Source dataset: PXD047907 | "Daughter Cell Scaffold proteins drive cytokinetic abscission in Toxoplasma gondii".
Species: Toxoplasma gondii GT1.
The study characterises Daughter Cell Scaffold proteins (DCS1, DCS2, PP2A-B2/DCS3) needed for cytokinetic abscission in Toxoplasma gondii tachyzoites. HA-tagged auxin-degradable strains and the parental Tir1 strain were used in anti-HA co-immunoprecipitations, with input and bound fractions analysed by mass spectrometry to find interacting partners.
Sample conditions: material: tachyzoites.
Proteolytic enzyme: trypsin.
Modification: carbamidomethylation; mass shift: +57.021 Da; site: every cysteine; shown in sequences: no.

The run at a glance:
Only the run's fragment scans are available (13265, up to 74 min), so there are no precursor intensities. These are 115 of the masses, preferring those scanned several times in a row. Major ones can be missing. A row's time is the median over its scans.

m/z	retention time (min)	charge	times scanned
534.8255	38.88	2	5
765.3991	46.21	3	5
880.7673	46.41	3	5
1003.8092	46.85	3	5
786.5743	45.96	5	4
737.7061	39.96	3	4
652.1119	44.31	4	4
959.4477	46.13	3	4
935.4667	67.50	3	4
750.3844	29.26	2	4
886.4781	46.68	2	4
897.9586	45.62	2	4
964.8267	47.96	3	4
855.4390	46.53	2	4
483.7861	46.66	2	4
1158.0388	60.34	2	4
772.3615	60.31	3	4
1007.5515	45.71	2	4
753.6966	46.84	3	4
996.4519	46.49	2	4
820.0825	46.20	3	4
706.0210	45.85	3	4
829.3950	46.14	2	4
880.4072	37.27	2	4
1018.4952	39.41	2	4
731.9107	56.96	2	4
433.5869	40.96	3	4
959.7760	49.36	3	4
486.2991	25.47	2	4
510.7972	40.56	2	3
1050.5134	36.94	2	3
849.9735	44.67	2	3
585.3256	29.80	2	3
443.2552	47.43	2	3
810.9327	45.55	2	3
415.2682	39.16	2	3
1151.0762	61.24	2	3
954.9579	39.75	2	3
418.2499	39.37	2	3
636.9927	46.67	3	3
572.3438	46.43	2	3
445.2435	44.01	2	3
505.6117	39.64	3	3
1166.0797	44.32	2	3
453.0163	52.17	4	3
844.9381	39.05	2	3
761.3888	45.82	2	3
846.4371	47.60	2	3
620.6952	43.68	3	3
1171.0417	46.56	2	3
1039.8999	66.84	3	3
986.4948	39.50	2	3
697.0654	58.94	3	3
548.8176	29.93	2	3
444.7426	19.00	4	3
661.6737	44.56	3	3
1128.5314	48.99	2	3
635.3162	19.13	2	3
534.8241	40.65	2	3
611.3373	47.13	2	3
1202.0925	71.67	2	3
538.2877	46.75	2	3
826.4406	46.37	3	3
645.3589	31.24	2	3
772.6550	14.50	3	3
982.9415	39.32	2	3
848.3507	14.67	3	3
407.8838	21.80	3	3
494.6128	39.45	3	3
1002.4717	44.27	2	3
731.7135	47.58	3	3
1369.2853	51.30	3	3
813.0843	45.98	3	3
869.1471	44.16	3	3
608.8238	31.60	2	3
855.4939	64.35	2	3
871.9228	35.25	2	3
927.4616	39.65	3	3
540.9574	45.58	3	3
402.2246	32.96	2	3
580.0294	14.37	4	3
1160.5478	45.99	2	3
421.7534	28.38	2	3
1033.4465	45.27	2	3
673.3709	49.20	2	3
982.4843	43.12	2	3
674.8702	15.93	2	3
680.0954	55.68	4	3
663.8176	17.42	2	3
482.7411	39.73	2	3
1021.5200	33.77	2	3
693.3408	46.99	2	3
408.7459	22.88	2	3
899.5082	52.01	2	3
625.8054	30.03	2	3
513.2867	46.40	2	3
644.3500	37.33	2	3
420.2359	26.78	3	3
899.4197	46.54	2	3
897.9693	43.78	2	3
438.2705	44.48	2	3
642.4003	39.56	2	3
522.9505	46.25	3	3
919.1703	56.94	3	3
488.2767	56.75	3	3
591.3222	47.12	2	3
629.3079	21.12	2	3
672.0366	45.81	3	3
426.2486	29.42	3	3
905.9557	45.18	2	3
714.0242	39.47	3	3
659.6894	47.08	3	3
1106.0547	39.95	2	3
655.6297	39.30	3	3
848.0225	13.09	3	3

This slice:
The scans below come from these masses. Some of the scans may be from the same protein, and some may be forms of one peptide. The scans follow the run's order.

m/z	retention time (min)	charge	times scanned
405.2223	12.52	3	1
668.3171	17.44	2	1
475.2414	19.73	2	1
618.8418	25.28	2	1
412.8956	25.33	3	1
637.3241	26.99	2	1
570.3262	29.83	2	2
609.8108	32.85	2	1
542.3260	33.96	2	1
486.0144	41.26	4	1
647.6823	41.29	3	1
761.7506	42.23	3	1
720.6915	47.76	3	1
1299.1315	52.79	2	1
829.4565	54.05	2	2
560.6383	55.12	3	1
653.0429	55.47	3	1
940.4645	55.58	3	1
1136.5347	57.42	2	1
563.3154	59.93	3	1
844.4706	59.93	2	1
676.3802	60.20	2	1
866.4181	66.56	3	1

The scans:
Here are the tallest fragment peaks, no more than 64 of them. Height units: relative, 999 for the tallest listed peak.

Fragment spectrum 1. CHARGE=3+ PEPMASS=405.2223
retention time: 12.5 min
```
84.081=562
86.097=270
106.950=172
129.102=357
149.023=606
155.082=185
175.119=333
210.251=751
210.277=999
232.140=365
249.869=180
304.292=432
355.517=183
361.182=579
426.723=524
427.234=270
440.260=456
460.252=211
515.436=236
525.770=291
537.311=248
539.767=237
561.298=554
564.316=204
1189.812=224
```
Best hit: KGPPTTATVEGR (0.90)
From: Dihydropteroate synthase (TGGT1_259550, A0A125YWG2)
Marked peaks:
```
84.081=562 immonium K-NH3
86.097=270 unassigned
106.950=172 unassigned
129.102=357 unassigned
149.023=606 unassigned
155.082=185 unassigned
175.119=333 y1
210.251=751 unassigned
210.277=999 unassigned
232.140=365 y2
249.869=180 unassigned
304.292=432 unassigned
355.517=183 unassigned
361.182=579 y3
426.723=524 unassigned
427.234=270 unassigned
440.260=456 unassigned
460.252=211 y4
515.436=236 unassigned
525.770=291 unassigned
537.311=248 unassigned
539.767=237 unassigned
561.298=554 y5
564.316=204 b6-H2O
1189.812=224 unassigned
```

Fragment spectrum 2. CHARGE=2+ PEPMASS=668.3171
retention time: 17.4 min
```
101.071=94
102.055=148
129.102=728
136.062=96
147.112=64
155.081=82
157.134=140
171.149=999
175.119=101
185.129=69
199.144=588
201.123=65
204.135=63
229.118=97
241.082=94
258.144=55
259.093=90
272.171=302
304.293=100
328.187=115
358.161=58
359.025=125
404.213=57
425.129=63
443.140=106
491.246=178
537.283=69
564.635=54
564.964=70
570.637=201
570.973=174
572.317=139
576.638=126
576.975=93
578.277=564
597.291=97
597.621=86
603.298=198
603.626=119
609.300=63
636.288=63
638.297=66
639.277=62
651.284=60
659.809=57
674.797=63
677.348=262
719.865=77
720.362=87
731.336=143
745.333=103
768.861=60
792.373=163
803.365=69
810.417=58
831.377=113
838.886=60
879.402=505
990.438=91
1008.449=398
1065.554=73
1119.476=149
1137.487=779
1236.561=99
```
Best hit: VVEESDVSSQEK (0.99)
From: Putative tRNA (Cytosine(34)-C(5))-methyltransferase (TGGT1_255250, S7V2F4)
Marked peaks:
```
101.071=94 immonium Q
102.055=148 immonium E
129.102=728 y1-H2O
136.062=96 unassigned
147.112=64 y1
155.081=82 unassigned
157.134=140 unassigned
171.149=999 a2
175.119=101 unassigned
185.129=69 unassigned
199.144=588 b2
201.123=65 int(VE-CO)
204.135=63 unassigned
229.118=97 int(VE)
241.082=94 int(EE-H2O)
258.144=55 y2-H2O
259.093=90 int(EE)
272.171=302 unassigned
304.293=100 unassigned
328.187=115 b3
358.161=58 int(VEE)
359.025=125 unassigned
404.213=57 y3
425.129=63 unassigned
443.140=106 unassigned
491.246=178 y4
537.283=69 unassigned
564.635=54 unassigned
564.964=70 unassigned
570.637=201 unassigned
570.973=174 unassigned
572.317=139 unassigned
576.638=126 unassigned
576.975=93 unassigned
578.277=564 y5
597.291=97 unassigned
597.621=86 unassigned
603.298=198 unassigned
603.626=119 unassigned
609.300=63 unassigned
636.288=63 unassigned
638.297=66 unassigned
639.277=62 unassigned
651.284=60 unassigned
659.809=57 parent-NH3 2+
674.797=63 unassigned
677.348=262 y6
719.865=77 unassigned
720.362=87 unassigned
731.336=143 unassigned
745.333=103 unassigned
768.861=60 unassigned
792.373=163 y7
803.365=69 unassigned
810.417=58 unassigned
831.377=113 unassigned
838.886=60 unassigned
879.402=505 y8
990.438=91 y9-H2O
1008.449=398 y9
1065.554=73 unassigned
1119.476=149 y10-H2O
1137.487=779 y10
1236.561=99 y11
```

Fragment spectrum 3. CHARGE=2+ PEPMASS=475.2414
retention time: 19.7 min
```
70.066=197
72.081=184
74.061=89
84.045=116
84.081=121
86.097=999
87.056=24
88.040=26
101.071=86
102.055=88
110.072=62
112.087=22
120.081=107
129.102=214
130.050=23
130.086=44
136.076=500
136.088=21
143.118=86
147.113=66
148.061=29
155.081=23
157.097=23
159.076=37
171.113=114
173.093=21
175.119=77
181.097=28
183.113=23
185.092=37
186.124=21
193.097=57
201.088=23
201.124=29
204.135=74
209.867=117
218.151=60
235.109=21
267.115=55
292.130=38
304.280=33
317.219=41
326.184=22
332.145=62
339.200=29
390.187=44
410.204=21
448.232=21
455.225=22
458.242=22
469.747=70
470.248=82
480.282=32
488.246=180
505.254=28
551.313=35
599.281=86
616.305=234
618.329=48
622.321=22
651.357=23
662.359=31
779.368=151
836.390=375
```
Best hit: LGYQRPSE (0.99)
From: Dense granule protein GRA14 (TGGT1_239740, A0A125YJW1)
Marked peaks:
```
70.066=197 immonium P
72.081=184 unassigned
74.061=89 unassigned
84.045=116 immonium E-H2O
84.081=121 unassigned
86.097=999 immonium L/I
87.056=24 unassigned
88.040=26 unassigned
101.071=86 immonium Q
102.055=88 immonium E
110.072=62 unassigned
112.087=22 immonium R-NH3
120.081=107 unassigned
129.102=214 unassigned
130.050=23 y1-H2O
130.086=44 unassigned
136.076=500 immonium Y
136.088=21 unassigned
143.118=86 a2
147.113=66 unassigned
148.061=29 y1
155.081=23 unassigned
157.097=23 int(PS-CO)
159.076=37 unassigned
171.113=114 b2
173.093=21 unassigned
175.119=77 unassigned
181.097=28 unassigned
183.113=23 unassigned
185.092=37 int(PS)
186.124=21 unassigned
193.097=57 unassigned
201.088=23 unassigned
201.124=29 unassigned
204.135=74 unassigned
209.867=117 unassigned
218.151=60 unassigned
235.109=21 unassigned
267.115=55 unassigned
292.130=38 int(YQ)
304.280=33 unassigned
317.219=41 unassigned
326.184=22 unassigned
332.145=62 y3
339.200=29 unassigned
390.187=44 y6 2+
410.204=21 unassigned
448.232=21 int(YQR)
455.225=22 unassigned
458.242=22 unassigned
469.747=70 unassigned
470.248=82 unassigned
480.282=32 unassigned
488.246=180 y4
505.254=28 int(GYQR)
551.313=35 unassigned
599.281=86 y5-NH3
616.305=234 y5
618.329=48 unassigned
622.321=22 unassigned
651.357=23 unassigned
662.359=31 unassigned
779.368=151 y6
836.390=375 y7
```

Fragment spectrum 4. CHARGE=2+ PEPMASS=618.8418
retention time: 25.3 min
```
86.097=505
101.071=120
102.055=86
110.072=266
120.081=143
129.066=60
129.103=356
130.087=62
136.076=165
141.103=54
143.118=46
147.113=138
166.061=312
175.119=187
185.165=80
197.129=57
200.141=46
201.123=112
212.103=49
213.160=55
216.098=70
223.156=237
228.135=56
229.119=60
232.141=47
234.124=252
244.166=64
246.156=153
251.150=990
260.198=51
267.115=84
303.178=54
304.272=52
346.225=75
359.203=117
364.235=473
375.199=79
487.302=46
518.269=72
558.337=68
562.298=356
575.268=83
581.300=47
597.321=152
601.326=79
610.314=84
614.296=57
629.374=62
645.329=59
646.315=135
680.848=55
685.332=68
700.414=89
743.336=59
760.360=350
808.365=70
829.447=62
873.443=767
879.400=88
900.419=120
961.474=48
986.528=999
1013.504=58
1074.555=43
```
Best hit: IHLLNAAEEAR (0.99)
From: Dihydropteroate synthase (TGGT1_259550, A0A125YWG2)
Marked peaks:
```
86.097=505 immonium L/I
101.071=120 unassigned
102.055=86 immonium E
110.072=266 immonium H
120.081=143 unassigned
129.066=60 unassigned
129.103=356 unassigned
130.087=62 unassigned
136.076=165 unassigned
141.103=54 unassigned
143.118=46 unassigned
147.113=138 unassigned
166.061=312 unassigned
175.119=187 y1
185.165=80 unassigned
197.129=57 unassigned
200.141=46 int(LN-CO)
201.123=112 unassigned
212.103=49 unassigned
213.160=55 unassigned
216.098=70 unassigned
223.156=237 a2
228.135=56 int(LN)
229.119=60 unassigned
232.141=47 unassigned
234.124=252 unassigned
244.166=64 unassigned
246.156=153 y2
251.150=990 b2
260.198=51 unassigned
267.115=84 unassigned
303.178=54 unassigned
304.272=52 unassigned
346.225=75 b3-H2O
359.203=117 unassigned
364.235=473 b3
375.199=79 y3
487.302=46 unassigned
518.269=72 unassigned
558.337=68 unassigned
562.298=356 y10 2+
575.268=83 unassigned
581.300=47 unassigned
597.321=152 unassigned
601.326=79 unassigned
610.314=84 unassigned
614.296=57 unassigned
629.374=62 unassigned
645.329=59 unassigned
646.315=135 y6
680.848=55 unassigned
685.332=68 unassigned
700.414=89 unassigned
743.336=59 y7-NH3
760.360=350 y7
808.365=70 unassigned
829.447=62 unassigned
873.443=767 y8
879.400=88 unassigned
900.419=120 unassigned
961.474=48 unassigned
986.528=999 y9
1013.504=58 unassigned
1074.555=43 unassigned
```

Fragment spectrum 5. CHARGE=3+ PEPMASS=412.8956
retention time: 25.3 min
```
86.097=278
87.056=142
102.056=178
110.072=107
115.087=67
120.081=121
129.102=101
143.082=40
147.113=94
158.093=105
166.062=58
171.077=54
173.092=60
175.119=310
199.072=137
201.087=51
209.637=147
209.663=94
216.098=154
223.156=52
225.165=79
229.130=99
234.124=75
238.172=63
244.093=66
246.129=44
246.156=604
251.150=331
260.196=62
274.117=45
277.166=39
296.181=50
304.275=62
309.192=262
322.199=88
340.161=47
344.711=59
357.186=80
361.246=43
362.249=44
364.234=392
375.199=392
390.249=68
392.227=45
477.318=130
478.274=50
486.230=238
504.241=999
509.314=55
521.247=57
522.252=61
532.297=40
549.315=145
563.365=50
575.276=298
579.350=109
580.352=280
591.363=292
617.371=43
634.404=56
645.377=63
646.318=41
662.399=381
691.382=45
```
Same neutral mass as scan 4, in a different charge state and at about the same time. The peaks in common include scan 4's b2, b3, y1, y2, y3 and y6.
Best hit: IHLLNAAEEAR (0.99)
From: Dihydropteroate synthase (TGGT1_259550, A0A125YWG2)
Marked peaks:
```
86.097=278 immonium L/I
87.056=142 immonium N
102.056=178 immonium E
110.072=107 immonium H
115.087=67 int(AA-CO)
120.081=121 unassigned
129.102=101 unassigned
143.082=40 int(AA)
147.113=94 unassigned
158.093=105 y1-NH3
166.062=58 unassigned
171.077=54 unassigned
173.092=60 int(AE-CO)
175.119=310 y1
199.072=137 unassigned
201.087=51 int(AE)
209.637=147 unassigned
209.663=94 unassigned
216.098=154 unassigned
223.156=52 a2
225.165=79 unassigned
229.130=99 y2-NH3
234.124=75 unassigned
238.172=63 unassigned
244.093=66 unassigned
246.129=44 unassigned
246.156=604 y2
251.150=331 b2
260.196=62 unassigned
274.117=45 unassigned
277.166=39 unassigned
296.181=50 b5 2+
304.275=62 unassigned
309.192=262 unassigned
322.199=88 unassigned
340.161=47 unassigned
344.711=59 unassigned
357.186=80 y3-H2O
361.246=43 unassigned
362.249=44 unassigned
364.234=392 b3
375.199=392 y3
390.249=68 unassigned
392.227=45 unassigned
477.318=130 b4
478.274=50 int(HLLN)
486.230=238 y4-H2O
504.241=999 y4
509.314=55 unassigned
521.247=57 unassigned
522.252=61 unassigned
532.297=40 unassigned
549.315=145 unassigned
563.365=50 a5
575.276=298 y5
579.350=109 unassigned
580.352=280 unassigned
591.363=292 b5
617.371=43 unassigned
634.404=56 a6
645.377=63 b6-NH3
646.318=41 y6
662.399=381 b6
691.382=45 unassigned
```

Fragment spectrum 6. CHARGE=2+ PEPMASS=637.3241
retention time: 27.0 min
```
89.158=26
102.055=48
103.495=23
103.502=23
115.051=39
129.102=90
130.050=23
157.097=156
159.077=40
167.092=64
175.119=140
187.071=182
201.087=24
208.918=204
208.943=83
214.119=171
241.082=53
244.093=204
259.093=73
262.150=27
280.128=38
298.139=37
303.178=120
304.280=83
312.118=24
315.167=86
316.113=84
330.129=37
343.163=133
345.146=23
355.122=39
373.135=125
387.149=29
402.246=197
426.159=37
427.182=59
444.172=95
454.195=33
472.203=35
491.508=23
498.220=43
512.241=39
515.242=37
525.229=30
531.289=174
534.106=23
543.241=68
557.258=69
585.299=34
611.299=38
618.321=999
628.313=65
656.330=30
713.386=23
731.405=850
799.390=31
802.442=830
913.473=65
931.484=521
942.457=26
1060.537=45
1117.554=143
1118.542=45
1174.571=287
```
Best hit: VGGEEALSEVQR (0.99)
From: Dihydropteroate synthase (TGGT1_259550, A0A125YWG2)
Marked peaks:
```
89.158=26 unassigned
102.055=48 immonium E
103.495=23 unassigned
103.502=23 unassigned
115.051=39 int(GG)
129.102=90 a2
130.050=23 unassigned
157.097=156 b2
159.077=40 int(GE-CO)
167.092=64 unassigned
175.119=140 y1
187.071=182 int(GE)
201.087=24 int(EA)
208.918=204 unassigned
208.943=83 unassigned
214.119=171 b3
241.082=53 int(EE-H2O)
244.093=204 int(GGE)
259.093=73 int(EE)
262.150=27 unassigned
280.128=38 unassigned
298.139=37 unassigned
303.178=120 y2
304.280=83 unassigned
312.118=24 int(EEA-H2O)
315.167=86 a4
316.113=84 int(GEE)
330.129=37 int(EEA)
343.163=133 b4
345.146=23 unassigned
355.122=39 unassigned
373.135=125 int(GGEE)
387.149=29 int(GEEA)
402.246=197 y3
426.159=37 unassigned
427.182=59 unassigned
444.172=95 unassigned
454.195=33 b5-H2O
472.203=35 b5
491.508=23 unassigned
498.220=43 unassigned
512.241=39 unassigned
515.242=37 unassigned
525.229=30 b6-H2O
531.289=174 y4
534.106=23 unassigned
543.241=68 b6
557.258=69 unassigned
585.299=34 unassigned
611.299=38 unassigned
618.321=999 y5
628.313=65 parent-H2O 2+
656.330=30 b7
713.386=23 unassigned
731.405=850 y6
799.390=31 unassigned
802.442=830 y7
913.473=65 y8-H2O
931.484=521 y8
942.457=26 unassigned
1060.537=45 y9
1117.554=143 y10
1118.542=45 unassigned
1174.571=287 y11
```

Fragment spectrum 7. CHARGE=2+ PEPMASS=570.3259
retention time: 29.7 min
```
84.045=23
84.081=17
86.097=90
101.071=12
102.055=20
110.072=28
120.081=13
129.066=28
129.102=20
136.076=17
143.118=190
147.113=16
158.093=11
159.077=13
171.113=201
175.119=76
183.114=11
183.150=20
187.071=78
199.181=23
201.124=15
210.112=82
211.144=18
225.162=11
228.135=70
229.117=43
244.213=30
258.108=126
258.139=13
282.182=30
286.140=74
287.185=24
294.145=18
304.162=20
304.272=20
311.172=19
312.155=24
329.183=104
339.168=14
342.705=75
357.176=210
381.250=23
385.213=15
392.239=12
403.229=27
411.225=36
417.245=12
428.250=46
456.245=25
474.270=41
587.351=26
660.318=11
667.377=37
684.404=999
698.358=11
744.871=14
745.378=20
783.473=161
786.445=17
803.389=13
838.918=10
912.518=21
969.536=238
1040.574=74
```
Best hit: VAGEVPLAVER (0.99)
From: Dihydropteroate synthase (TGGT1_259550, A0A125YWG2)
Marked peaks:
```
84.045=23 immonium E-H2O
84.081=17 unassigned
86.097=90 immonium L/I
101.071=12 int(AG-CO)
102.055=20 immonium E
110.072=28 unassigned
120.081=13 unassigned
129.066=28 int(AG)
129.102=20 unassigned
136.076=17 unassigned
143.118=190 a2
147.113=16 unassigned
158.093=11 y1-NH3
159.077=13 int(GE-CO)
171.113=201 b2
175.119=76 y1
183.114=11 unassigned
183.150=20 int(PL-CO)
187.071=78 int(GE)
199.181=23 unassigned
201.124=15 int(EV-CO)
210.112=82 unassigned
211.144=18 int(PL)
225.162=11 unassigned
228.135=70 b3
229.117=43 int(EV)
244.213=30 unassigned
258.108=126 int(AGE)
258.139=13 unassigned
282.182=30 int(PLA)
286.140=74 int(GEV)
287.185=24 unassigned
294.145=18 unassigned
304.162=20 y2
304.272=20 unassigned
311.172=19 unassigned
312.155=24 unassigned
329.183=104 a4
339.168=14 b4-H2O
342.705=75 y6 2+
357.176=210 b4
381.250=23 int(VPLA)
385.213=15 unassigned
392.239=12 y7 2+
403.229=27 y3
411.225=36 unassigned
417.245=12 unassigned
428.250=46 a5
456.245=25 b5
474.270=41 y4
587.351=26 y5
660.318=11 unassigned
667.377=37 y6-NH3
684.404=999 y6
698.358=11 unassigned
744.871=14 unassigned
745.378=20 unassigned
783.473=161 y7
786.445=17 unassigned
803.389=13 unassigned
838.918=10 unassigned
912.518=21 y8
969.536=238 y9
1040.574=74 y10
```

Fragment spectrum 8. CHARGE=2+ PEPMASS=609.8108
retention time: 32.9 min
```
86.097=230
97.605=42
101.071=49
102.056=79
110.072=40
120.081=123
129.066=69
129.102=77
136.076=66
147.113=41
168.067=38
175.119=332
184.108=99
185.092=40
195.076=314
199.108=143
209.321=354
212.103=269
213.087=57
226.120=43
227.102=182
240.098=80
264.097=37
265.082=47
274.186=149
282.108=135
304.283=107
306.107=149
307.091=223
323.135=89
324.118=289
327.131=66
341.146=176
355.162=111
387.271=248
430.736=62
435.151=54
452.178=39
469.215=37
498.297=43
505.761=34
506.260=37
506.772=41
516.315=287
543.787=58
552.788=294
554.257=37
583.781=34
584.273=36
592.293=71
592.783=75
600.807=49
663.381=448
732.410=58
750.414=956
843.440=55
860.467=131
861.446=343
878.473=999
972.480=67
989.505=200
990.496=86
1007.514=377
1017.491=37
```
Best hit: NPEQSFELVR (0.99)
From: Dihydropteroate synthase (TGGT1_259550, A0A125YWG2)
Marked peaks:
```
86.097=230 immonium L/I
97.605=42 unassigned
101.071=49 immonium Q
102.056=79 immonium E
110.072=40 unassigned
120.081=123 immonium F
129.066=69 unassigned
129.102=77 unassigned
136.076=66 unassigned
147.113=41 unassigned
168.067=38 unassigned
175.119=332 y1
184.108=99 a2
185.092=40 unassigned
195.076=314 b2-NH3
199.108=143 int(PE-CO)
209.321=354 unassigned
212.103=269 b2
213.087=57 unassigned
226.120=43 unassigned
227.102=182 int(PE)
240.098=80 unassigned
264.097=37 unassigned
265.082=47 unassigned
274.186=149 y2
282.108=135 unassigned
304.283=107 unassigned
306.107=149 unassigned
307.091=223 unassigned
323.135=89 b3-H2O
324.118=289 b3-NH3
327.131=66 unassigned
341.146=176 b3
355.162=111 int(PEQ)
387.271=248 y3
430.736=62 y7-H2O 2+
435.151=54 unassigned
452.178=39 b4-NH3
469.215=37 unassigned
498.297=43 unassigned
505.761=34 unassigned
506.260=37 unassigned
506.772=41 unassigned
516.315=287 y4
543.787=58 y9-H2O 2+
552.788=294 y9 2+
554.257=37 unassigned
583.781=34 unassigned
584.273=36 unassigned
592.293=71 unassigned
592.783=75 unassigned
600.807=49 parent-H2O 2+
663.381=448 y5
732.410=58 y6-H2O
750.414=956 y6
843.440=55 unassigned
860.467=131 y7-H2O
861.446=343 y7-NH3
878.473=999 y7
972.480=67 unassigned
989.505=200 y8-H2O
990.496=86 y8-NH3
1007.514=377 y8
1017.491=37 unassigned
```

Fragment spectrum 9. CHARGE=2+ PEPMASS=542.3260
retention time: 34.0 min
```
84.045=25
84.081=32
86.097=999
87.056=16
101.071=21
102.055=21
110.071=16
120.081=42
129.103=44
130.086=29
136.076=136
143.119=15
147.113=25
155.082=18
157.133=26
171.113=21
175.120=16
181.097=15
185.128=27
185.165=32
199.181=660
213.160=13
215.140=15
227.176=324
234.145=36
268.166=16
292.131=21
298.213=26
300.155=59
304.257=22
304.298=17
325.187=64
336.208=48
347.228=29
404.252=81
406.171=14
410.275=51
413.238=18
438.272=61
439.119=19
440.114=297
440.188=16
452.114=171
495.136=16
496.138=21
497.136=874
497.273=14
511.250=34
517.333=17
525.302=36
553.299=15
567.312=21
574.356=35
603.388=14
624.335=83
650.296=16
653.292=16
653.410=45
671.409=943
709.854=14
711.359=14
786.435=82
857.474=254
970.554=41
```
Best hit: ILADPGLGISK (0.99)
From: Dihydropteroate synthase (TGGT1_259550, A0A125YWG2)
Marked peaks:
```
84.045=25 unassigned
84.081=32 immonium K-NH3
86.097=999 immonium L/I
87.056=16 unassigned
101.071=21 unassigned
102.055=21 unassigned
110.071=16 unassigned
120.081=42 unassigned
129.103=44 y1-H2O
130.086=29 y1-NH3
136.076=136 unassigned
143.119=15 int(GL-CO)
147.113=25 y1
155.082=18 int(PG)
157.133=26 int(LA-CO)
171.113=21 int(GL)
175.120=16 unassigned
181.097=15 unassigned
185.128=27 int(LA)
185.165=32 unassigned
199.181=660 a2
213.160=13 unassigned
215.140=15 unassigned
227.176=324 b2
234.145=36 y2
268.166=16 int(PGL)
292.131=21 unassigned
298.213=26 b3
300.155=59 int(LAD)
304.257=22 unassigned
304.298=17 unassigned
325.187=64 int(PGLG)
336.208=48 y7 2+
347.228=29 y3
404.252=81 y4
406.171=14 unassigned
410.275=51 unassigned
413.238=18 b4
438.272=61 int(PGLGI)
439.119=19 unassigned
440.114=297 unassigned
440.188=16 unassigned
452.114=171 unassigned
495.136=16 unassigned
496.138=21 unassigned
497.136=874 unassigned
497.273=14 unassigned
511.250=34 unassigned
517.333=17 y5
525.302=36 int(PGLGIS)
553.299=15 unassigned
567.312=21 b6
574.356=35 y6
603.388=14 unassigned
624.335=83 unassigned
650.296=16 unassigned
653.292=16 unassigned
653.410=45 unassigned
671.409=943 y7
709.854=14 unassigned
711.359=14 unassigned
786.435=82 y8
857.474=254 y9
970.554=41 y10
```

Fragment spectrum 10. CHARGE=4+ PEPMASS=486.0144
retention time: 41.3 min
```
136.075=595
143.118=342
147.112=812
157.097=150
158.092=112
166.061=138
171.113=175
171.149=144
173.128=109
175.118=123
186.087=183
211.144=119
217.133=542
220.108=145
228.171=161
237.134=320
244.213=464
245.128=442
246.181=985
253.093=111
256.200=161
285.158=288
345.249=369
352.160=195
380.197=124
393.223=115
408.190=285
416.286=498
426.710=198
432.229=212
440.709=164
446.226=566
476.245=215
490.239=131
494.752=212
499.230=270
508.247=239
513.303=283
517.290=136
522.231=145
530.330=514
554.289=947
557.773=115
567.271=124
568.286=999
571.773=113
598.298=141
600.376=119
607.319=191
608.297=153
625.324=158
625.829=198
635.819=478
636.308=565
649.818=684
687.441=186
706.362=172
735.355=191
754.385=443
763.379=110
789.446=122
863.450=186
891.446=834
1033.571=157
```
Best hit: GVVHDVFHPFYLNAVVK (0.99)
From: Dihydropteroate synthase (TGGT1_259550, A0A125YWG2)
Marked peaks:
```
136.075=595 immonium Y
143.118=342 int(AV-CO)
147.112=812 y1
157.097=150 b2
158.092=112 int(NA-CO)
166.061=138 unassigned
171.113=175 int(AV)
171.149=144 unassigned
173.128=109 y3 2+
175.118=123 unassigned
186.087=183 int(NA)
211.144=119 unassigned
217.133=542 int(PF-CO)
220.108=145 unassigned
228.171=161 a3
237.134=320 int(VH)
244.213=464 unassigned
245.128=442 int(PF)
246.181=985 y2
253.093=111 int(HD)
256.200=161 unassigned
285.158=288 int(NAV)
345.249=369 y3
352.160=195 int(VHD)
380.197=124 unassigned
393.223=115 b4
408.190=285 int(PFY)
416.286=498 y4
426.710=198 unassigned
432.229=212 unassigned
440.709=164 unassigned
446.226=566 b8 2+
476.245=215 unassigned
490.239=131 b5-H2O
494.752=212 b9 2+
499.230=270 int(HDVF)
508.247=239 b5
513.303=283 y5-NH3
517.290=136 y9-NH3 2+
522.231=145 unassigned
530.330=514 y5
554.289=947 unassigned
557.773=115 unassigned
567.271=124 unassigned
568.286=999 b10 2+
571.773=113 unassigned
598.298=141 unassigned
600.376=119 unassigned
607.319=191 b6
608.297=153 unassigned
625.324=158 unassigned
625.829=198 unassigned
635.819=478 unassigned
636.308=565 unassigned
649.818=684 b11 2+
687.441=186 unassigned
706.362=172 b12 2+
735.355=191 unassigned
754.385=443 b7
763.379=110 b13 2+
789.446=122 y7-NH3
863.450=186 a8
891.446=834 b8
1033.571=157 y9-NH3
```

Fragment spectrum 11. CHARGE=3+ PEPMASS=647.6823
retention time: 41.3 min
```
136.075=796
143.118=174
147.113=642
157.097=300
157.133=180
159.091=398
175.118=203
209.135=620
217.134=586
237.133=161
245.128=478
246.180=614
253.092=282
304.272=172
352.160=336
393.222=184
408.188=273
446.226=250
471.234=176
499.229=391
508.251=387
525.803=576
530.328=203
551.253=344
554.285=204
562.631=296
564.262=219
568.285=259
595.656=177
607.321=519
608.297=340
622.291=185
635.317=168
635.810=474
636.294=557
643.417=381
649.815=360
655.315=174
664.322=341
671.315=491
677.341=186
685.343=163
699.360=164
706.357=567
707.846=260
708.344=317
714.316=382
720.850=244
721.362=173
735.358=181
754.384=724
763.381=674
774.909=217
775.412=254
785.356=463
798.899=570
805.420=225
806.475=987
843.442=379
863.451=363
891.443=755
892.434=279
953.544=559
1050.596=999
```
Same neutral mass as scan 10, in a different charge state and at about the same time. Recurring here: that scan's b8 2+, b10 2+, b11 2+, b12 2+, b13 2+, y1, y2 and y5.
Best hit: GVVHDVFHPFYLNAVVK (0.99)
From: Dihydropteroate synthase (TGGT1_259550, A0A125YWG2)
Marked peaks:
```
136.075=796 immonium Y
143.118=174 unassigned
147.113=642 y1
157.097=300 b2
157.133=180 unassigned
159.091=398 unassigned
175.118=203 unassigned
209.135=620 unassigned
217.134=586 int(PF-CO)
237.133=161 int(VH)
245.128=478 int(PF)
246.180=614 y2
253.092=282 int(HD)
304.272=172 unassigned
352.160=336 int(VHD)
393.222=184 b4
408.188=273 int(PFY)
446.226=250 b8 2+
471.234=176 unassigned
499.229=391 int(HDVF)
508.251=387 b5
525.803=576 y9 2+
530.328=203 y5
551.253=344 unassigned
554.285=204 unassigned
562.631=296 y14 3+
564.262=219 unassigned
568.285=259 b10 2+
595.656=177 y15 3+
607.321=519 b6
608.297=340 unassigned
622.291=185 unassigned
635.317=168 int(PFYLN)
635.810=474 unassigned
636.294=557 unassigned
643.417=381 y6
649.815=360 b11 2+
655.315=174 unassigned
664.322=341 unassigned
671.315=491 unassigned
677.341=186 unassigned
685.343=163 unassigned
699.360=164 unassigned
706.357=567 b12 2+
707.846=260 unassigned
708.344=317 unassigned
714.316=382 unassigned
720.850=244 unassigned
721.362=173 unassigned
735.358=181 unassigned
754.384=724 b7
763.381=674 b13 2+
774.909=217 y13 2+
775.412=254 y13 2+ isotope
785.356=463 unassigned
798.899=570 b14 2+
805.420=225 unassigned
806.475=987 y7
843.442=379 y14 2+
863.451=363 a8
891.443=755 b8
892.434=279 unassigned
953.544=559 y8
1050.596=999 y9
```

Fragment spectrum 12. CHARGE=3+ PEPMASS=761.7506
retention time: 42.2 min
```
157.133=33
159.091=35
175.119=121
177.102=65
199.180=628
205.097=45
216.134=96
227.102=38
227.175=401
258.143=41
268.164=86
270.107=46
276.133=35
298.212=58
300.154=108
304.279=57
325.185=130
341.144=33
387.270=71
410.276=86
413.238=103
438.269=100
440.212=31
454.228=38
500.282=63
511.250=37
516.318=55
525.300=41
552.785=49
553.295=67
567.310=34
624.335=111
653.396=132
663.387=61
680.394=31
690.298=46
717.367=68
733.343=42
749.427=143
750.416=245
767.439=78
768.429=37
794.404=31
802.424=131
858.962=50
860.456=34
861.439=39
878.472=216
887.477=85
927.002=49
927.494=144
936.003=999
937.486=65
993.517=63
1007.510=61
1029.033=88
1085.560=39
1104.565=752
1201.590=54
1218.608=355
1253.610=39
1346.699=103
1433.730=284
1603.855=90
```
Compared with scan 8, the neutral mass is about 1064.62 Da heavier. Recurring here: scan 8's y1, y3, y4, y5, y6, y7, y8 and y9 2+.
Best hit: ILADPGLGISKNPEQSFELVR (0.99)
From: Dihydropteroate synthase (TGGT1_259550, A0A125YWG2)
Marked peaks:
```
157.133=33 unassigned
159.091=35 unassigned
175.119=121 y1
177.102=65 unassigned
199.180=628 a2
205.097=45 unassigned
216.134=96 int(SK)
227.102=38 int(PE)
227.175=401 b2
258.143=41 int(GIS)
268.164=86 int(PGL)
270.107=46 int(DPG)
276.133=35 unassigned
298.212=58 b3
300.154=108 int(LAD)
304.279=57 unassigned
325.185=130 int(PGLG)
341.144=33 int(NPE)
387.270=71 y3
410.276=86 unassigned
413.238=103 b4
438.269=100 int(PGLGI)
440.212=31 unassigned
454.228=38 unassigned
500.282=63 unassigned
511.250=37 unassigned
516.318=55 y4
525.300=41 int(PGLGIS)
552.785=49 y9 2+
553.295=67 unassigned
567.310=34 b6
624.335=111 unassigned
653.396=132 unassigned
663.387=61 y5
680.394=31 b7
690.298=46 unassigned
717.367=68 y12 2+
733.343=42 unassigned
749.427=143 unassigned
750.416=245 y6
767.439=78 unassigned
768.429=37 unassigned
794.404=31 unassigned
802.424=131 y14 2+
858.962=50 y15 2+
860.456=34 y7-H2O
861.439=39 y7-NH3
878.472=216 y7
887.477=85 y16 2+
927.002=49 y17-H2O 2+
927.494=144 y17-NH3 2+
936.003=999 y17 2+
937.486=65 unassigned
993.517=63 y18 2+
1007.510=61 y8
1029.033=88 y19 2+
1085.560=39 unassigned
1104.565=752 y9
1201.590=54 y10-NH3
1218.608=355 y10
1253.610=39 unassigned
1346.699=103 y11
1433.730=284 y12
1603.855=90 y14
```

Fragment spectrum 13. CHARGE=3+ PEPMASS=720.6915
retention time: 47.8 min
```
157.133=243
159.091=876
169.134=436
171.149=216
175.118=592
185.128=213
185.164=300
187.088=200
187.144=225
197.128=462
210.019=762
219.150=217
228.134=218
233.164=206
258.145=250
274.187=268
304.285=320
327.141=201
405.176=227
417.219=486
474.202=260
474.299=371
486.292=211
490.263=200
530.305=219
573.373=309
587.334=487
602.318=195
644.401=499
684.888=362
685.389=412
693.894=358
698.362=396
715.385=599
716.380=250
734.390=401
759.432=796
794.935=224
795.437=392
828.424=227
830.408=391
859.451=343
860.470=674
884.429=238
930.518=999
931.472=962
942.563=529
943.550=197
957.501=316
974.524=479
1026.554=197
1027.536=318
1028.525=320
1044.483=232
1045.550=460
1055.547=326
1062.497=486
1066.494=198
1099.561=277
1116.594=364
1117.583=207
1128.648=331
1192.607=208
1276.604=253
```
Best hit: WGGAAIAAWCAANTDAVTVVR (0.99)
From: Dihydropteroate synthase (TGGT1_259550, A0A125YWG2)
Marked peaks:
```
157.133=243 unassigned
159.091=876 immonium W
169.134=436 unassigned
171.149=216 unassigned
175.118=592 y1
185.128=213 unassigned
185.164=300 unassigned
187.088=200 unassigned
187.144=225 unassigned
197.128=462 unassigned
210.019=762 unassigned
219.150=217 unassigned
228.134=218 unassigned
233.164=206 unassigned
258.145=250 unassigned
274.187=268 y2
304.285=320 unassigned
327.141=201 unassigned
405.176=227 unassigned
417.219=486 unassigned
474.202=260 unassigned
474.299=371 y4
486.292=211 unassigned
490.263=200 unassigned
530.305=219 unassigned
573.373=309 y5
587.334=487 unassigned
602.318=195 unassigned
644.401=499 y6
684.888=362 unassigned
685.389=412 unassigned
693.894=358 unassigned
698.362=396 b8
715.385=599 unassigned
716.380=250 unassigned
734.390=401 unassigned
759.432=796 y7
794.935=224 unassigned
795.437=392 unassigned
828.424=227 unassigned
830.408=391 unassigned
859.451=343 y16 2+
860.470=674 y8
884.429=238 b9
930.518=999 unassigned
931.472=962 unassigned
942.563=529 unassigned
943.550=197 unassigned
957.501=316 y9-NH3
974.524=479 y9
1026.554=197 unassigned
1027.536=318 y10-H2O
1028.525=320 y10-NH3
1044.483=232 b10
1045.550=460 y10
1055.547=326 unassigned
1062.497=486 unassigned
1066.494=198 unassigned
1099.561=277 y11-NH3
1116.594=364 y11
1117.583=207 unassigned
1128.648=331 unassigned
1192.607=208 unassigned
1276.604=253 unassigned
```

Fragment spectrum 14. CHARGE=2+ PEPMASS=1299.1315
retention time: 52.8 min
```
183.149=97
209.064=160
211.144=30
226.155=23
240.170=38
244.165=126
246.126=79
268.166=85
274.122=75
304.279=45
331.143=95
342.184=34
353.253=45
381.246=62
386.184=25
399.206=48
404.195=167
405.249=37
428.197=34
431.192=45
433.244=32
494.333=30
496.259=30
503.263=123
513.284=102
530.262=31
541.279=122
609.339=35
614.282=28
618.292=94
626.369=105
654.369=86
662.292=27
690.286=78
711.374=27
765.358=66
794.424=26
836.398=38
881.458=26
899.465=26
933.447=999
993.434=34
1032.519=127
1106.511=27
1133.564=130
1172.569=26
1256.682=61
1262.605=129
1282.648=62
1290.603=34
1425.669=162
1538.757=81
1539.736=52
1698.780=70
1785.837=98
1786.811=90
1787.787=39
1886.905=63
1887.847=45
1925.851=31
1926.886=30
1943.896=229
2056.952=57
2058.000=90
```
Best hit: CLGPILGTSCLYETVPAFDVCPK (0.99)
From: Dihydropteroate synthase (TGGT1_259550, A0A125YWG2)
Marked peaks:
```
183.149=97 int(PI-CO)
209.064=160 unassigned
211.144=30 int(PI)
226.155=23 y2-H2O
240.170=38 unassigned
244.165=126 y2
246.126=79 a2
268.166=85 int(LGP)
274.122=75 b2
304.279=45 unassigned
331.143=95 b3
342.184=34 unassigned
353.253=45 unassigned
381.246=62 int(LGPI)
386.184=25 y3-H2O
399.206=48 unassigned
404.195=167 y3
405.249=37 unassigned
428.197=34 b4
431.192=45 int(PAFD)
433.244=32 unassigned
494.333=30 unassigned
496.259=30 unassigned
503.263=123 y4
513.284=102 a5
530.262=31 int(PAFDV)
541.279=122 b5
609.339=35 unassigned
614.282=28 unassigned
618.292=94 y5
626.369=105 a6
654.369=86 b6
662.292=27 unassigned
690.286=78 int(PAFDVC)
711.374=27 unassigned
765.358=66 y6
794.424=26 b8-H2O
836.398=38 y7
881.458=26 b9-H2O
899.465=26 b9
933.447=999 y8
993.434=34 unassigned
1032.519=127 y9
1106.511=27 unassigned
1133.564=130 y10
1172.569=26 b11
1256.682=61 unassigned
1262.605=129 y11
1282.648=62 unassigned
1290.603=34 parent-NH3 2+
1425.669=162 y12
1538.757=81 y13
1539.736=52 unassigned
1698.780=70 y14
1785.837=98 y15
1786.811=90 unassigned
1787.787=39 unassigned
1886.905=63 unassigned
1887.847=45 unassigned
1925.851=31 y17-H2O
1926.886=30 unassigned
1943.896=229 y17
2056.952=57 y18
2058.000=90 unassigned
```

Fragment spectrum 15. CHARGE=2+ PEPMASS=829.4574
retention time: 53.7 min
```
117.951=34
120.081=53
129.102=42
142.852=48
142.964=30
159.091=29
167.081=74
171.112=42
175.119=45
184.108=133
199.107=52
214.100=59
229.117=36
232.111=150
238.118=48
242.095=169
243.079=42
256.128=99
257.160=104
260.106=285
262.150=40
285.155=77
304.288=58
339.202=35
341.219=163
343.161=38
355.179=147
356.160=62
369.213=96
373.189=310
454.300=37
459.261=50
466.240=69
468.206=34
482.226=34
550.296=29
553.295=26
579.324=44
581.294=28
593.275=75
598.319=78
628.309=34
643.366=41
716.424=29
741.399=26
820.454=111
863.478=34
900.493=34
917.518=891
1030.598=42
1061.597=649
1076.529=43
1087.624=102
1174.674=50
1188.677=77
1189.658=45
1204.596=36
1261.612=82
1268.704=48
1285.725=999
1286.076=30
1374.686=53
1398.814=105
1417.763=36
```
Best hit: QMLPTGIPQLLGFSR (0.99)
From: Dihydropteroate synthase (TGGT1_259550, A0A125YWG2)
Marked peaks:
```
117.951=34 unassigned
120.081=53 immonium F
129.102=42 unassigned
142.852=48 unassigned
142.964=30 unassigned
159.091=29 unassigned
167.081=74 unassigned
171.112=42 int(GI)
175.119=45 y1
184.108=133 unassigned
199.107=52 int(PT)
214.100=59 unassigned
229.117=36 unassigned
232.111=150 a2
238.118=48 int(PTG-H2O)
242.095=169 b2-H2O
243.079=42 b2-NH3
256.128=99 int(PTG)
257.160=104 unassigned
260.106=285 b2
262.150=40 y2
285.155=77 unassigned
304.288=58 unassigned
339.202=35 int(IPQ)
341.219=163 unassigned
343.161=38 unassigned
355.179=147 b3-H2O
356.160=62 b3-NH3
369.213=96 int(LPTG)
373.189=310 b3
454.300=37 unassigned
459.261=50 y8 2+
466.240=69 y4
468.206=34 unassigned
482.226=34 unassigned
550.296=29 unassigned
553.295=26 unassigned
579.324=44 y5
581.294=28 unassigned
593.275=75 unassigned
598.319=78 unassigned
628.309=34 b6
643.366=41 y12 2+
716.424=29 unassigned
741.399=26 b7
820.454=111 unassigned
863.478=34 unassigned
900.493=34 y8-NH3
917.518=891 y8
1030.598=42 y9
1061.597=649 unassigned
1076.529=43 unassigned
1087.624=102 y10
1174.674=50 b11-H2O
1188.677=77 y11
1189.658=45 unassigned
1204.596=36 unassigned
1261.612=82 unassigned
1268.704=48 y12-NH3
1285.725=999 y12
1286.076=30 unassigned
1374.686=53 unassigned
1398.814=105 y13
1417.763=36 unassigned
```

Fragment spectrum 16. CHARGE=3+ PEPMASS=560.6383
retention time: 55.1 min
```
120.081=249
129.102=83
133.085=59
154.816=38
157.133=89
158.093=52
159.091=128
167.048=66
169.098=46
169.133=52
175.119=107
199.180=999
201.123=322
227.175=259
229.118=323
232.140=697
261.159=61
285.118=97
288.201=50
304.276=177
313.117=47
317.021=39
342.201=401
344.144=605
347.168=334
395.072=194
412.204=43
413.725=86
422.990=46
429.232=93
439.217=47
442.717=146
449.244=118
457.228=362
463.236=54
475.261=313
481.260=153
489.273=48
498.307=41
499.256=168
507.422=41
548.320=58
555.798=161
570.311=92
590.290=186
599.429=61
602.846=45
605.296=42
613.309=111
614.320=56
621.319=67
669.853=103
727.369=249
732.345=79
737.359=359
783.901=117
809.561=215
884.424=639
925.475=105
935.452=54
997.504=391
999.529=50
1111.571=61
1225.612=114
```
Best hit: LLDLDLLFFDKN[Deamidated]GR (0.99)
From: Dihydropteroate synthase (TGGT1_259550, A0A125YWG2)
Marked peaks:
```
120.081=249 immonium F
129.102=83 unassigned
133.085=59 unassigned
154.816=38 unassigned
157.133=89 unassigned
158.093=52 y1-NH3
159.091=128 unassigned
167.048=66 unassigned
169.098=46 unassigned
169.133=52 unassigned
175.119=107 y1
199.180=999 a2
201.123=322 int(LD-CO)
227.175=259 b2
229.118=323 int(LD)
232.140=697 y2
261.159=61 int(LF)
285.118=97 unassigned
288.201=50 unassigned
304.276=177 unassigned
313.117=47 unassigned
317.021=39 unassigned
342.201=401 b3
344.144=605 int(DLD)
347.168=334 y3
395.072=194 unassigned
412.204=43 unassigned
413.725=86 unassigned
422.990=46 unassigned
429.232=93 unassigned
439.217=47 unassigned
442.717=146 y7 2+
449.244=118 unassigned
457.228=362 int(LDLD)
463.236=54 unassigned
475.261=313 y4
481.260=153 unassigned
489.273=48 int(DLLF)
498.307=41 unassigned
499.256=168 y8 2+
507.422=41 unassigned
548.320=58 unassigned
555.798=161 y9 2+
570.311=92 b5
590.290=186 y5
599.429=61 unassigned
602.846=45 unassigned
605.296=42 unassigned
613.309=111 y10 2+
614.320=56 unassigned
621.319=67 unassigned
669.853=103 y11 2+
727.369=249 y12 2+
732.345=79 unassigned
737.359=359 y6
783.901=117 y13 2+
809.561=215 unassigned
884.424=639 y7
925.475=105 unassigned
935.452=54 unassigned
997.504=391 y8
999.529=50 unassigned
1111.571=61 unassigned
1225.612=114 y10
```

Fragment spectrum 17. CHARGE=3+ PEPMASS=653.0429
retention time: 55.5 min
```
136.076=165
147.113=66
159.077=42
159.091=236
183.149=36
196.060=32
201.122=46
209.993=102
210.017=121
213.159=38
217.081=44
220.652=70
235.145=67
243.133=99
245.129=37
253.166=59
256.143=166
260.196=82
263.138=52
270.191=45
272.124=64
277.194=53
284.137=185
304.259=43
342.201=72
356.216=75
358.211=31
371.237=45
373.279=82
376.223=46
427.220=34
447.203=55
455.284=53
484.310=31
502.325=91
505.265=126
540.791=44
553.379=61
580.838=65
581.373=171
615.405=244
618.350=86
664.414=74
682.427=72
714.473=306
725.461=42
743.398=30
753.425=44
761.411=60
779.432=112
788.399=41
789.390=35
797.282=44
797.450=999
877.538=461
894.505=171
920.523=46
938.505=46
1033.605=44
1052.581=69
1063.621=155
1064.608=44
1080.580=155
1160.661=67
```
Best hit: LRTPITDPWYVLEILK (0.99)
From: Dihydropteroate synthase (TGGT1_259550, A0A125YWG2)
Marked peaks:
```
136.076=165 immonium Y
147.113=66 y1
159.077=42 unassigned
159.091=236 immonium W
183.149=36 unassigned
196.060=32 unassigned
201.122=46 unassigned
209.993=102 unassigned
210.017=121 unassigned
213.159=38 int(VL)
217.081=44 int(TD)
220.652=70 unassigned
235.145=67 int(YV-CO)
243.133=99 int(LE)
245.129=37 unassigned
253.166=59 b2-NH3
256.143=166 int(PW-CO)
260.196=82 y2
263.138=52 int(YV)
270.191=45 b2
272.124=64 unassigned
277.194=53 unassigned
284.137=185 int(PW)
304.259=43 unassigned
342.201=72 int(VLE)
356.216=75 int(LEI)
358.211=31 unassigned
371.237=45 b3
373.279=82 y3
376.223=46 int(YVL)
427.220=34 int(PITD)
447.203=55 int(PWY)
455.284=53 int(VLEI)
484.310=31 y4-H2O
502.325=91 y4
505.265=126 int(YVLE)
540.791=44 b9 2+
553.379=61 a5
580.838=65 y9 2+
581.373=171 b5
615.405=244 y5
618.350=86 unassigned
664.414=74 b6-H2O
682.427=72 b6
714.473=306 y6
725.461=42 unassigned
743.398=30 unassigned
753.425=44 unassigned
761.411=60 unassigned
779.432=112 b7-H2O
788.399=41 int(PWYVLE)
789.390=35 unassigned
797.282=44 unassigned
797.450=999 b7
877.538=461 y7
894.505=171 b8
920.523=46 unassigned
938.505=46 unassigned
1033.605=44 unassigned
1052.581=69 a9
1063.621=155 y8
1064.608=44 unassigned
1080.580=155 b9
1160.661=67 y9
```

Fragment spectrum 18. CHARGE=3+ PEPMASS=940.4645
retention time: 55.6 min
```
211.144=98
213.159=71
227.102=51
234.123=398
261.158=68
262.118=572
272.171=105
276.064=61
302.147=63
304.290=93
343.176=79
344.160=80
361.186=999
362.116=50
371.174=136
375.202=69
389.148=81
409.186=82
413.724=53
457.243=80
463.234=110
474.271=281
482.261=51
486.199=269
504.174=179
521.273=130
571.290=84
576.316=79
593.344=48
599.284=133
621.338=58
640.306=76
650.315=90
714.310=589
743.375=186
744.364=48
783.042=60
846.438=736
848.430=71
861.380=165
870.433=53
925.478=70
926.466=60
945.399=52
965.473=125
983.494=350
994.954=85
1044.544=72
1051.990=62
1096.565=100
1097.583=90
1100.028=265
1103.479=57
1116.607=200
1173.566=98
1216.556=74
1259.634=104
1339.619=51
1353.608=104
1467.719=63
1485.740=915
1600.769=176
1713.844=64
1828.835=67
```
Best hit: NFVLFPLCDLDPEYIHPVEGMSVK (0.99)
From: Dihydropteroate synthase (TGGT1_259550, A0A125YWG2)
Marked peaks:
```
211.144=98 int(PL)
213.159=71 int(VL)
227.102=51 int(PE)
234.123=398 a2
261.158=68 int(LF)
262.118=572 b2
272.171=105 unassigned
276.064=61 int(CD)
302.147=63 unassigned
304.290=93 unassigned
343.176=79 b3-H2O
344.160=80 b3-NH3
361.186=999 b3
362.116=50 unassigned
371.174=136 int(PLC)
375.202=69 y7 2+
389.148=81 int(LCD)
409.186=82 unassigned
413.724=53 unassigned
457.243=80 b4-NH3
463.234=110 unassigned
474.271=281 b4
482.261=51 unassigned
486.199=269 int(PLCD)
504.174=179 int(CDLD)
521.273=130 y5
571.290=84 unassigned
576.316=79 unassigned
593.344=48 a5
599.284=133 int(PLCDL)
621.338=58 b5
640.306=76 int(PEYIH)
650.315=90 y6
714.310=589 int(PLCDLD)
743.375=186 y13 2+
744.364=48 unassigned
783.042=60 unassigned
846.438=736 y8
848.430=71 y15-H2O 2+
861.380=165 unassigned
870.433=53 unassigned
925.478=70 unassigned
926.466=60 unassigned
945.399=52 unassigned
965.473=125 y9-H2O
983.494=350 y9
994.954=85 y17 2+
1044.544=72 unassigned
1051.990=62 unassigned
1096.565=100 y10
1097.583=90 unassigned
1100.028=265 y19 2+
1103.479=57 unassigned
1116.607=200 unassigned
1173.566=98 y20 2+
1216.556=74 unassigned
1259.634=104 y11
1339.619=51 unassigned
1353.608=104 unassigned
1467.719=63 y13-H2O
1485.740=915 y13
1600.769=176 y14
1713.844=64 y15
1828.835=67 unassigned
```

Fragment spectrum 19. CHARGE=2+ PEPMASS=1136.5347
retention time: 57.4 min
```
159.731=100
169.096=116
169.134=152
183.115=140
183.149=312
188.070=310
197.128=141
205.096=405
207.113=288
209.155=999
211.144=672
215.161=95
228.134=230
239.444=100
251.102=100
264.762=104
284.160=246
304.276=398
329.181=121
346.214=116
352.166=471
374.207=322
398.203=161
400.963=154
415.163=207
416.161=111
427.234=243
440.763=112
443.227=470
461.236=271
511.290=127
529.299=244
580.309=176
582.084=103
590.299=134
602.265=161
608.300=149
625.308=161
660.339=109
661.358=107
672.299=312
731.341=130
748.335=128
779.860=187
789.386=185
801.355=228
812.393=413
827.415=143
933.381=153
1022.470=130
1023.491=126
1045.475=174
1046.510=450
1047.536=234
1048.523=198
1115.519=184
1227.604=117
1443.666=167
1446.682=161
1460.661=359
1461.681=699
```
Best hit: STINLMEKEPDMAPLYSFW (0.90)
From: Dihydropteroate synthase (TGGT1_259550, A0A125YWG2)
Marked peaks:
```
159.731=100 unassigned
169.096=116 unassigned
169.134=152 unassigned
183.115=140 unassigned
183.149=312 unassigned
188.070=310 unassigned
197.128=141 unassigned
205.096=405 y1
207.113=288 unassigned
209.155=999 unassigned
211.144=672 unassigned
215.161=95 unassigned
228.134=230 unassigned
239.444=100 unassigned
251.102=100 unassigned
264.762=104 unassigned
284.160=246 b3-H2O
304.276=398 unassigned
329.181=121 int(TIN)
346.214=116 unassigned
352.166=471 y2
374.207=322 int(PLY)
398.203=161 b4-H2O
400.963=154 unassigned
415.163=207 int(PDMA)
416.161=111 unassigned
427.234=243 unassigned
440.763=112 unassigned
443.227=470 unassigned
461.236=271 unassigned
511.290=127 b5-H2O
529.299=244 b5
580.309=176 unassigned
582.084=103 unassigned
590.299=134 unassigned
602.265=161 y4
608.300=149 unassigned
625.308=161 unassigned
660.339=109 b6
661.358=107 unassigned
672.299=312 unassigned
731.341=130 unassigned
748.335=128 unassigned
779.860=187 unassigned
789.386=185 b7
801.355=228 unassigned
812.393=413 y6
827.415=143 unassigned
933.381=153 unassigned
1022.470=130 unassigned
1023.491=126 unassigned
1045.475=174 unassigned
1046.510=450 b9
1047.536=234 unassigned
1048.523=198 unassigned
1115.519=184 unassigned
1227.604=117 unassigned
1443.666=167 b13-NH3
1446.682=161 unassigned
1460.661=359 b13
1461.681=699 unassigned
```

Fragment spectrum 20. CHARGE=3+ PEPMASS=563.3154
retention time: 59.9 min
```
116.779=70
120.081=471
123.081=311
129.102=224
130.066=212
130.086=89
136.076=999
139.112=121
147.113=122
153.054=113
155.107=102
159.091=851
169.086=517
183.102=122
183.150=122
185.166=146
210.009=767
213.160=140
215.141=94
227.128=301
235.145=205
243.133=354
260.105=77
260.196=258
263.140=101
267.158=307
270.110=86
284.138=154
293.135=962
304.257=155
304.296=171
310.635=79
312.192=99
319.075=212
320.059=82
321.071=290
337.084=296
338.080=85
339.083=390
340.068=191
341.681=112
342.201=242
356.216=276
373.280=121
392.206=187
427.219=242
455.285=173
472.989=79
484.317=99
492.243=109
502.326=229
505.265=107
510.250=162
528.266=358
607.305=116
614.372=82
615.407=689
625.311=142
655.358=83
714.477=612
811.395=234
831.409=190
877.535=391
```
Compared with scan 17, the neutral mass is about 269.18 Da lighter. The peaks in common include that scan's y1, y2, y3, y4, y5, y6 and y7. Shifted by that mass: scan 17's b5 to 312.192 (b3 here), b7 to 528.266 (b5 here), b8 to 625.311 (b6 here), b9 to 811.395 (b7 here).
Best hit: TPITDPWYVLEILK (0.99)
From: Dihydropteroate synthase (TGGT1_259550, A0A125YWG2)
Marked peaks:
```
116.779=70 unassigned
120.081=471 unassigned
123.081=311 unassigned
129.102=224 y1-H2O
130.066=212 unassigned
130.086=89 y1-NH3
136.076=999 immonium Y
139.112=121 unassigned
147.113=122 y1
153.054=113 unassigned
155.107=102 unassigned
159.091=851 immonium W
169.086=517 unassigned
183.102=122 unassigned
183.150=122 unassigned
185.166=146 unassigned
210.009=767 unassigned
213.160=140 unassigned
215.141=94 unassigned
227.128=301 unassigned
235.145=205 unassigned
243.133=354 unassigned
260.105=77 unassigned
260.196=258 y2
263.140=101 unassigned
267.158=307 unassigned
270.110=86 unassigned
284.138=154 unassigned
293.135=962 unassigned
304.257=155 unassigned
304.296=171 unassigned
310.635=79 unassigned
312.192=99 b3
319.075=212 unassigned
320.059=82 unassigned
321.071=290 unassigned
337.084=296 unassigned
338.080=85 unassigned
339.083=390 unassigned
340.068=191 unassigned
341.681=112 unassigned
342.201=242 int(VLE)
356.216=276 int(LEI)
373.280=121 y3
392.206=187 unassigned
427.219=242 int(PITD)
455.285=173 int(VLEI)
472.989=79 unassigned
484.317=99 y4-H2O
492.243=109 unassigned
502.326=229 y4
505.265=107 int(YVLE)
510.250=162 b5-H2O
528.266=358 b5
607.305=116 b6-H2O
614.372=82 unassigned
615.407=689 y5
625.311=142 b6
655.358=83 unassigned
714.477=612 y6
811.395=234 b7
831.409=190 unassigned
877.535=391 y7
```

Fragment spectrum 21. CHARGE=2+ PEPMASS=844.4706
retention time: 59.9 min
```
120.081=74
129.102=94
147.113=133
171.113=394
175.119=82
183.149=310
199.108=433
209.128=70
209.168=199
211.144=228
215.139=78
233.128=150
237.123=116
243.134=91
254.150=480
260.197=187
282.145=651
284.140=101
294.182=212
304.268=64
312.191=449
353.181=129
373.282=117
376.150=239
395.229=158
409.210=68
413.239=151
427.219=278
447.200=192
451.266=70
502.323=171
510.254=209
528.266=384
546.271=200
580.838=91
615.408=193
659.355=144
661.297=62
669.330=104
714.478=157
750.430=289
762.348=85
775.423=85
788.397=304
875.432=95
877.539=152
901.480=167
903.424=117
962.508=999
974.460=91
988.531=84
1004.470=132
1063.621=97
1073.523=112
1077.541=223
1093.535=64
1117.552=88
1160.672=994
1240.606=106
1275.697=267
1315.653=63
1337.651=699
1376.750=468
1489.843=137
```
The same neutral mass as scan 20, in a different charge state and at about the same time. Shared peaks include scan 20's b5, y1, y2, y3, y4, y5, y6 and y7.
Best hit: TPITDPWYVLEILK (0.99)
From: Dihydropteroate synthase (TGGT1_259550, A0A125YWG2)
Marked peaks:
```
120.081=74 unassigned
129.102=94 y1-H2O
147.113=133 y1
171.113=394 a2
175.119=82 unassigned
183.149=310 int(PI-CO)
199.108=433 b2
209.128=70 unassigned
209.168=199 unassigned
211.144=228 int(PI)
215.139=78 int(IT)
233.128=150 unassigned
237.123=116 unassigned
243.134=91 int(LE)
254.150=480 unassigned
260.197=187 y2
282.145=651 unassigned
284.140=101 int(PW)
294.182=212 b3-H2O
304.268=64 unassigned
312.191=449 b3
353.181=129 unassigned
373.282=117 y3
376.150=239 unassigned
395.229=158 b4-H2O
409.210=68 unassigned
413.239=151 b4
427.219=278 int(PITD)
447.200=192 int(PWY)
451.266=70 unassigned
502.323=171 y4
510.254=209 b5-H2O
528.266=384 b5
546.271=200 int(PWYV)
580.838=91 y9 2+
615.408=193 y5
659.355=144 int(PWYVL)
661.297=62 unassigned
669.330=104 unassigned
714.478=157 y6
750.430=289 unassigned
762.348=85 unassigned
775.423=85 unassigned
788.397=304 int(PWYVLE)
875.432=95 unassigned
877.539=152 y7
901.480=167 unassigned
903.424=117 unassigned
962.508=999 unassigned
974.460=91 b8
988.531=84 unassigned
1004.470=132 unassigned
1063.621=97 y8
1073.523=112 b9
1077.541=223 unassigned
1093.535=64 unassigned
1117.552=88 unassigned
1160.672=994 y9
1240.606=106 unassigned
1275.697=267 y10
1315.653=63 b11
1337.651=699 unassigned
1376.750=468 y11
1489.843=137 y12
```

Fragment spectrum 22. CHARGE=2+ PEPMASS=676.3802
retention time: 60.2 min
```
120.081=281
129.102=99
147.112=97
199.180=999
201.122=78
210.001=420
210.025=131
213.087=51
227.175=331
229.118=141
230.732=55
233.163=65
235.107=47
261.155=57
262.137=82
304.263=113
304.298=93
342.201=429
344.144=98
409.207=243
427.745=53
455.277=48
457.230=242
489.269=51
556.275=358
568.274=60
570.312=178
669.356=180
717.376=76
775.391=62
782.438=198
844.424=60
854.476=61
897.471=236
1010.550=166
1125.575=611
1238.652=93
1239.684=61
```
Compared with scan 16, this peptide measures about 328.15 Da lighter. Shared peaks include scan 16's b2, b3 and b5. Shifted by that mass: that scan's y4 to 147.112 (y1 here), y5 to 262.137 (y2 here), y6 to 409.207 (y3 here), y7 to 556.275 (y4 here), y8 to 669.356 (y5 here).
Best hit: LLDLDLLFFDK (0.99)
From: Dihydropteroate synthase (TGGT1_259550, A0A125YWG2)
Marked peaks:
```
120.081=281 immonium F
129.102=99 y1-H2O
147.112=97 y1
199.180=999 a2
201.122=78 int(LD-CO)
210.001=420 unassigned
210.025=131 unassigned
213.087=51 unassigned
227.175=331 b2
229.118=141 int(LD)
230.732=55 unassigned
233.163=65 unassigned
235.107=47 unassigned
261.155=57 unassigned
262.137=82 y2
304.263=113 unassigned
304.298=93 unassigned
342.201=429 b3
344.144=98 int(DLD)
409.207=243 y3
427.745=53 unassigned
455.277=48 b4
457.230=242 int(LDLD)
489.269=51 int(DLLF)
556.275=358 y4
568.274=60 unassigned
570.312=178 b5
669.356=180 y5
717.376=76 unassigned
775.391=62 unassigned
782.438=198 y6
844.424=60 unassigned
854.476=61 unassigned
897.471=236 y7
1010.550=166 y8
1125.575=611 y9
1238.652=93 y10
1239.684=61 unassigned
```

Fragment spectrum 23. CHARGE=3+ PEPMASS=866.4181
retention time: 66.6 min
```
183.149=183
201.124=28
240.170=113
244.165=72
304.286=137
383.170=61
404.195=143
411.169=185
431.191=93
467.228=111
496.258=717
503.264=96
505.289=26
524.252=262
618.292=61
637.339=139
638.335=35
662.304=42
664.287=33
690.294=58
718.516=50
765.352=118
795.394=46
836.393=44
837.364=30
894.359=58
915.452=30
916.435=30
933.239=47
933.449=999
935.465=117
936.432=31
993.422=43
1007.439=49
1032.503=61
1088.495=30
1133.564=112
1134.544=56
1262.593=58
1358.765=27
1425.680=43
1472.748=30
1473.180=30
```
The same neutral mass as scan 14, in a different charge state, but 14 min later. Shared peaks include scan 14's y4, y5, y6, y7, y8, y10, y11 and y12.
Best hit: CLGPILGTSCLYETVPAFDVCPK (0.99)
From: Dihydropteroate synthase (TGGT1_259550, A0A125YWG2)
Marked peaks:
```
183.149=183 unassigned
201.124=28 int(TV)
240.170=113 unassigned
244.165=72 y2
304.286=137 unassigned
383.170=61 unassigned
404.195=143 y3
411.169=185 unassigned
431.191=93 int(PAFD)
467.228=111 y8 2+
496.258=717 unassigned
503.264=96 y4
505.289=26 unassigned
524.252=262 unassigned
618.292=61 y5
637.339=139 unassigned
638.335=35 unassigned
662.304=42 unassigned
664.287=33 unassigned
690.294=58 int(PAFDVC)
718.516=50 unassigned
765.352=118 y6
795.394=46 unassigned
836.393=44 y7
837.364=30 unassigned
894.359=58 unassigned
915.452=30 unassigned
916.435=30 unassigned
933.239=47 unassigned
933.449=999 y8
935.465=117 unassigned
936.432=31 unassigned
993.422=43 unassigned
1007.439=49 unassigned
1032.503=61 unassigned
1088.495=30 unassigned
1133.564=112 y10
1134.544=56 unassigned
1262.593=58 y11
1358.765=27 unassigned
1425.680=43 y12
1472.748=30 unassigned
1473.180=30 unassigned
```

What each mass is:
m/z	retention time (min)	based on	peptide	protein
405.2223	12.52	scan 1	KGPPTTATVEGR	Dihydropteroate synthase (A0A125YWG2)
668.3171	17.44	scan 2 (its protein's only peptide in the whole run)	VVEESDVSSQEK	Putative tRNA (Cytosine(34)-C(5))-methyltransferase (S7V2F4) (rests on one peptide)
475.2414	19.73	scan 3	LGYQRPSE	Dense granule protein GRA14 (A0A125YJW1)
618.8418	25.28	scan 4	IHLLNAAEEAR	Dihydropteroate synthase (A0A125YWG2)
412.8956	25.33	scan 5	IHLLNAAEEAR	Dihydropteroate synthase (A0A125YWG2)
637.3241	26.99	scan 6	VGGEEALSEVQR	Dihydropteroate synthase (A0A125YWG2)
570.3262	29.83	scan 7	VAGEVPLAVER	Dihydropteroate synthase (A0A125YWG2)
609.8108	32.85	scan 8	NPEQSFELVR	Dihydropteroate synthase (A0A125YWG2)
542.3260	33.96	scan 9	ILADPGLGISK	Dihydropteroate synthase (A0A125YWG2)
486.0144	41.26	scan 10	GVVHDVFHPFYLNAVVK	Dihydropteroate synthase (A0A125YWG2)
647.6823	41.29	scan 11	GVVHDVFHPFYLNAVVK	Dihydropteroate synthase (A0A125YWG2)
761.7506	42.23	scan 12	ILADPGLGISKNPEQSFELVR	Dihydropteroate synthase (A0A125YWG2)
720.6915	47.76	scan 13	WGGAAIAAWCAANTDAVTVVR	Dihydropteroate synthase (A0A125YWG2)
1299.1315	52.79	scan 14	CLGPILGTSCLYETVPAFDVCPK	Dihydropteroate synthase (A0A125YWG2)
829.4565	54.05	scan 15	QMLPTGIPQLLGFSR	Dihydropteroate synthase (A0A125YWG2)
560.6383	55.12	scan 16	LLDLDLLFFDKN[Deamidated]GR	Dihydropteroate synthase (A0A125YWG2)
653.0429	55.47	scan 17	LRTPITDPWYVLEILK	Dihydropteroate synthase (A0A125YWG2)
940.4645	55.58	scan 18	NFVLFPLCDLDPEYIHPVEGMSVK	Dihydropteroate synthase (A0A125YWG2)
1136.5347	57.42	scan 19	STINLMEKEPDMAPLYSFW	Dihydropteroate synthase (A0A125YWG2)
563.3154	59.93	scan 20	TPITDPWYVLEILK	Dihydropteroate synthase (A0A125YWG2)
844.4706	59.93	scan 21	TPITDPWYVLEILK	Dihydropteroate synthase (A0A125YWG2)
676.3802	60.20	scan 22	LLDLDLLFFDK	Dihydropteroate synthase (A0A125YWG2)
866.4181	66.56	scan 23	CLGPILGTSCLYETVPAFDVCPK	Dihydropteroate synthase (A0A125YWG2)

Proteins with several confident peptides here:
- Scans 1, 4, 5, 6, 7, 8, 9, 10, 11, 12, 13, 14, 15, 16, 17, 18, 19, 20, 21, 22 and 23: 17 peptides of Dihydropteroate synthase (TGGT1_259550, A0A125YWG2). These scans cover residues 124-179, 243-256, 284-307, 319-329, 414-425, 495-505, 618-638, 645-659, 675-686, 688-708 and 730-748 of its 748 residues.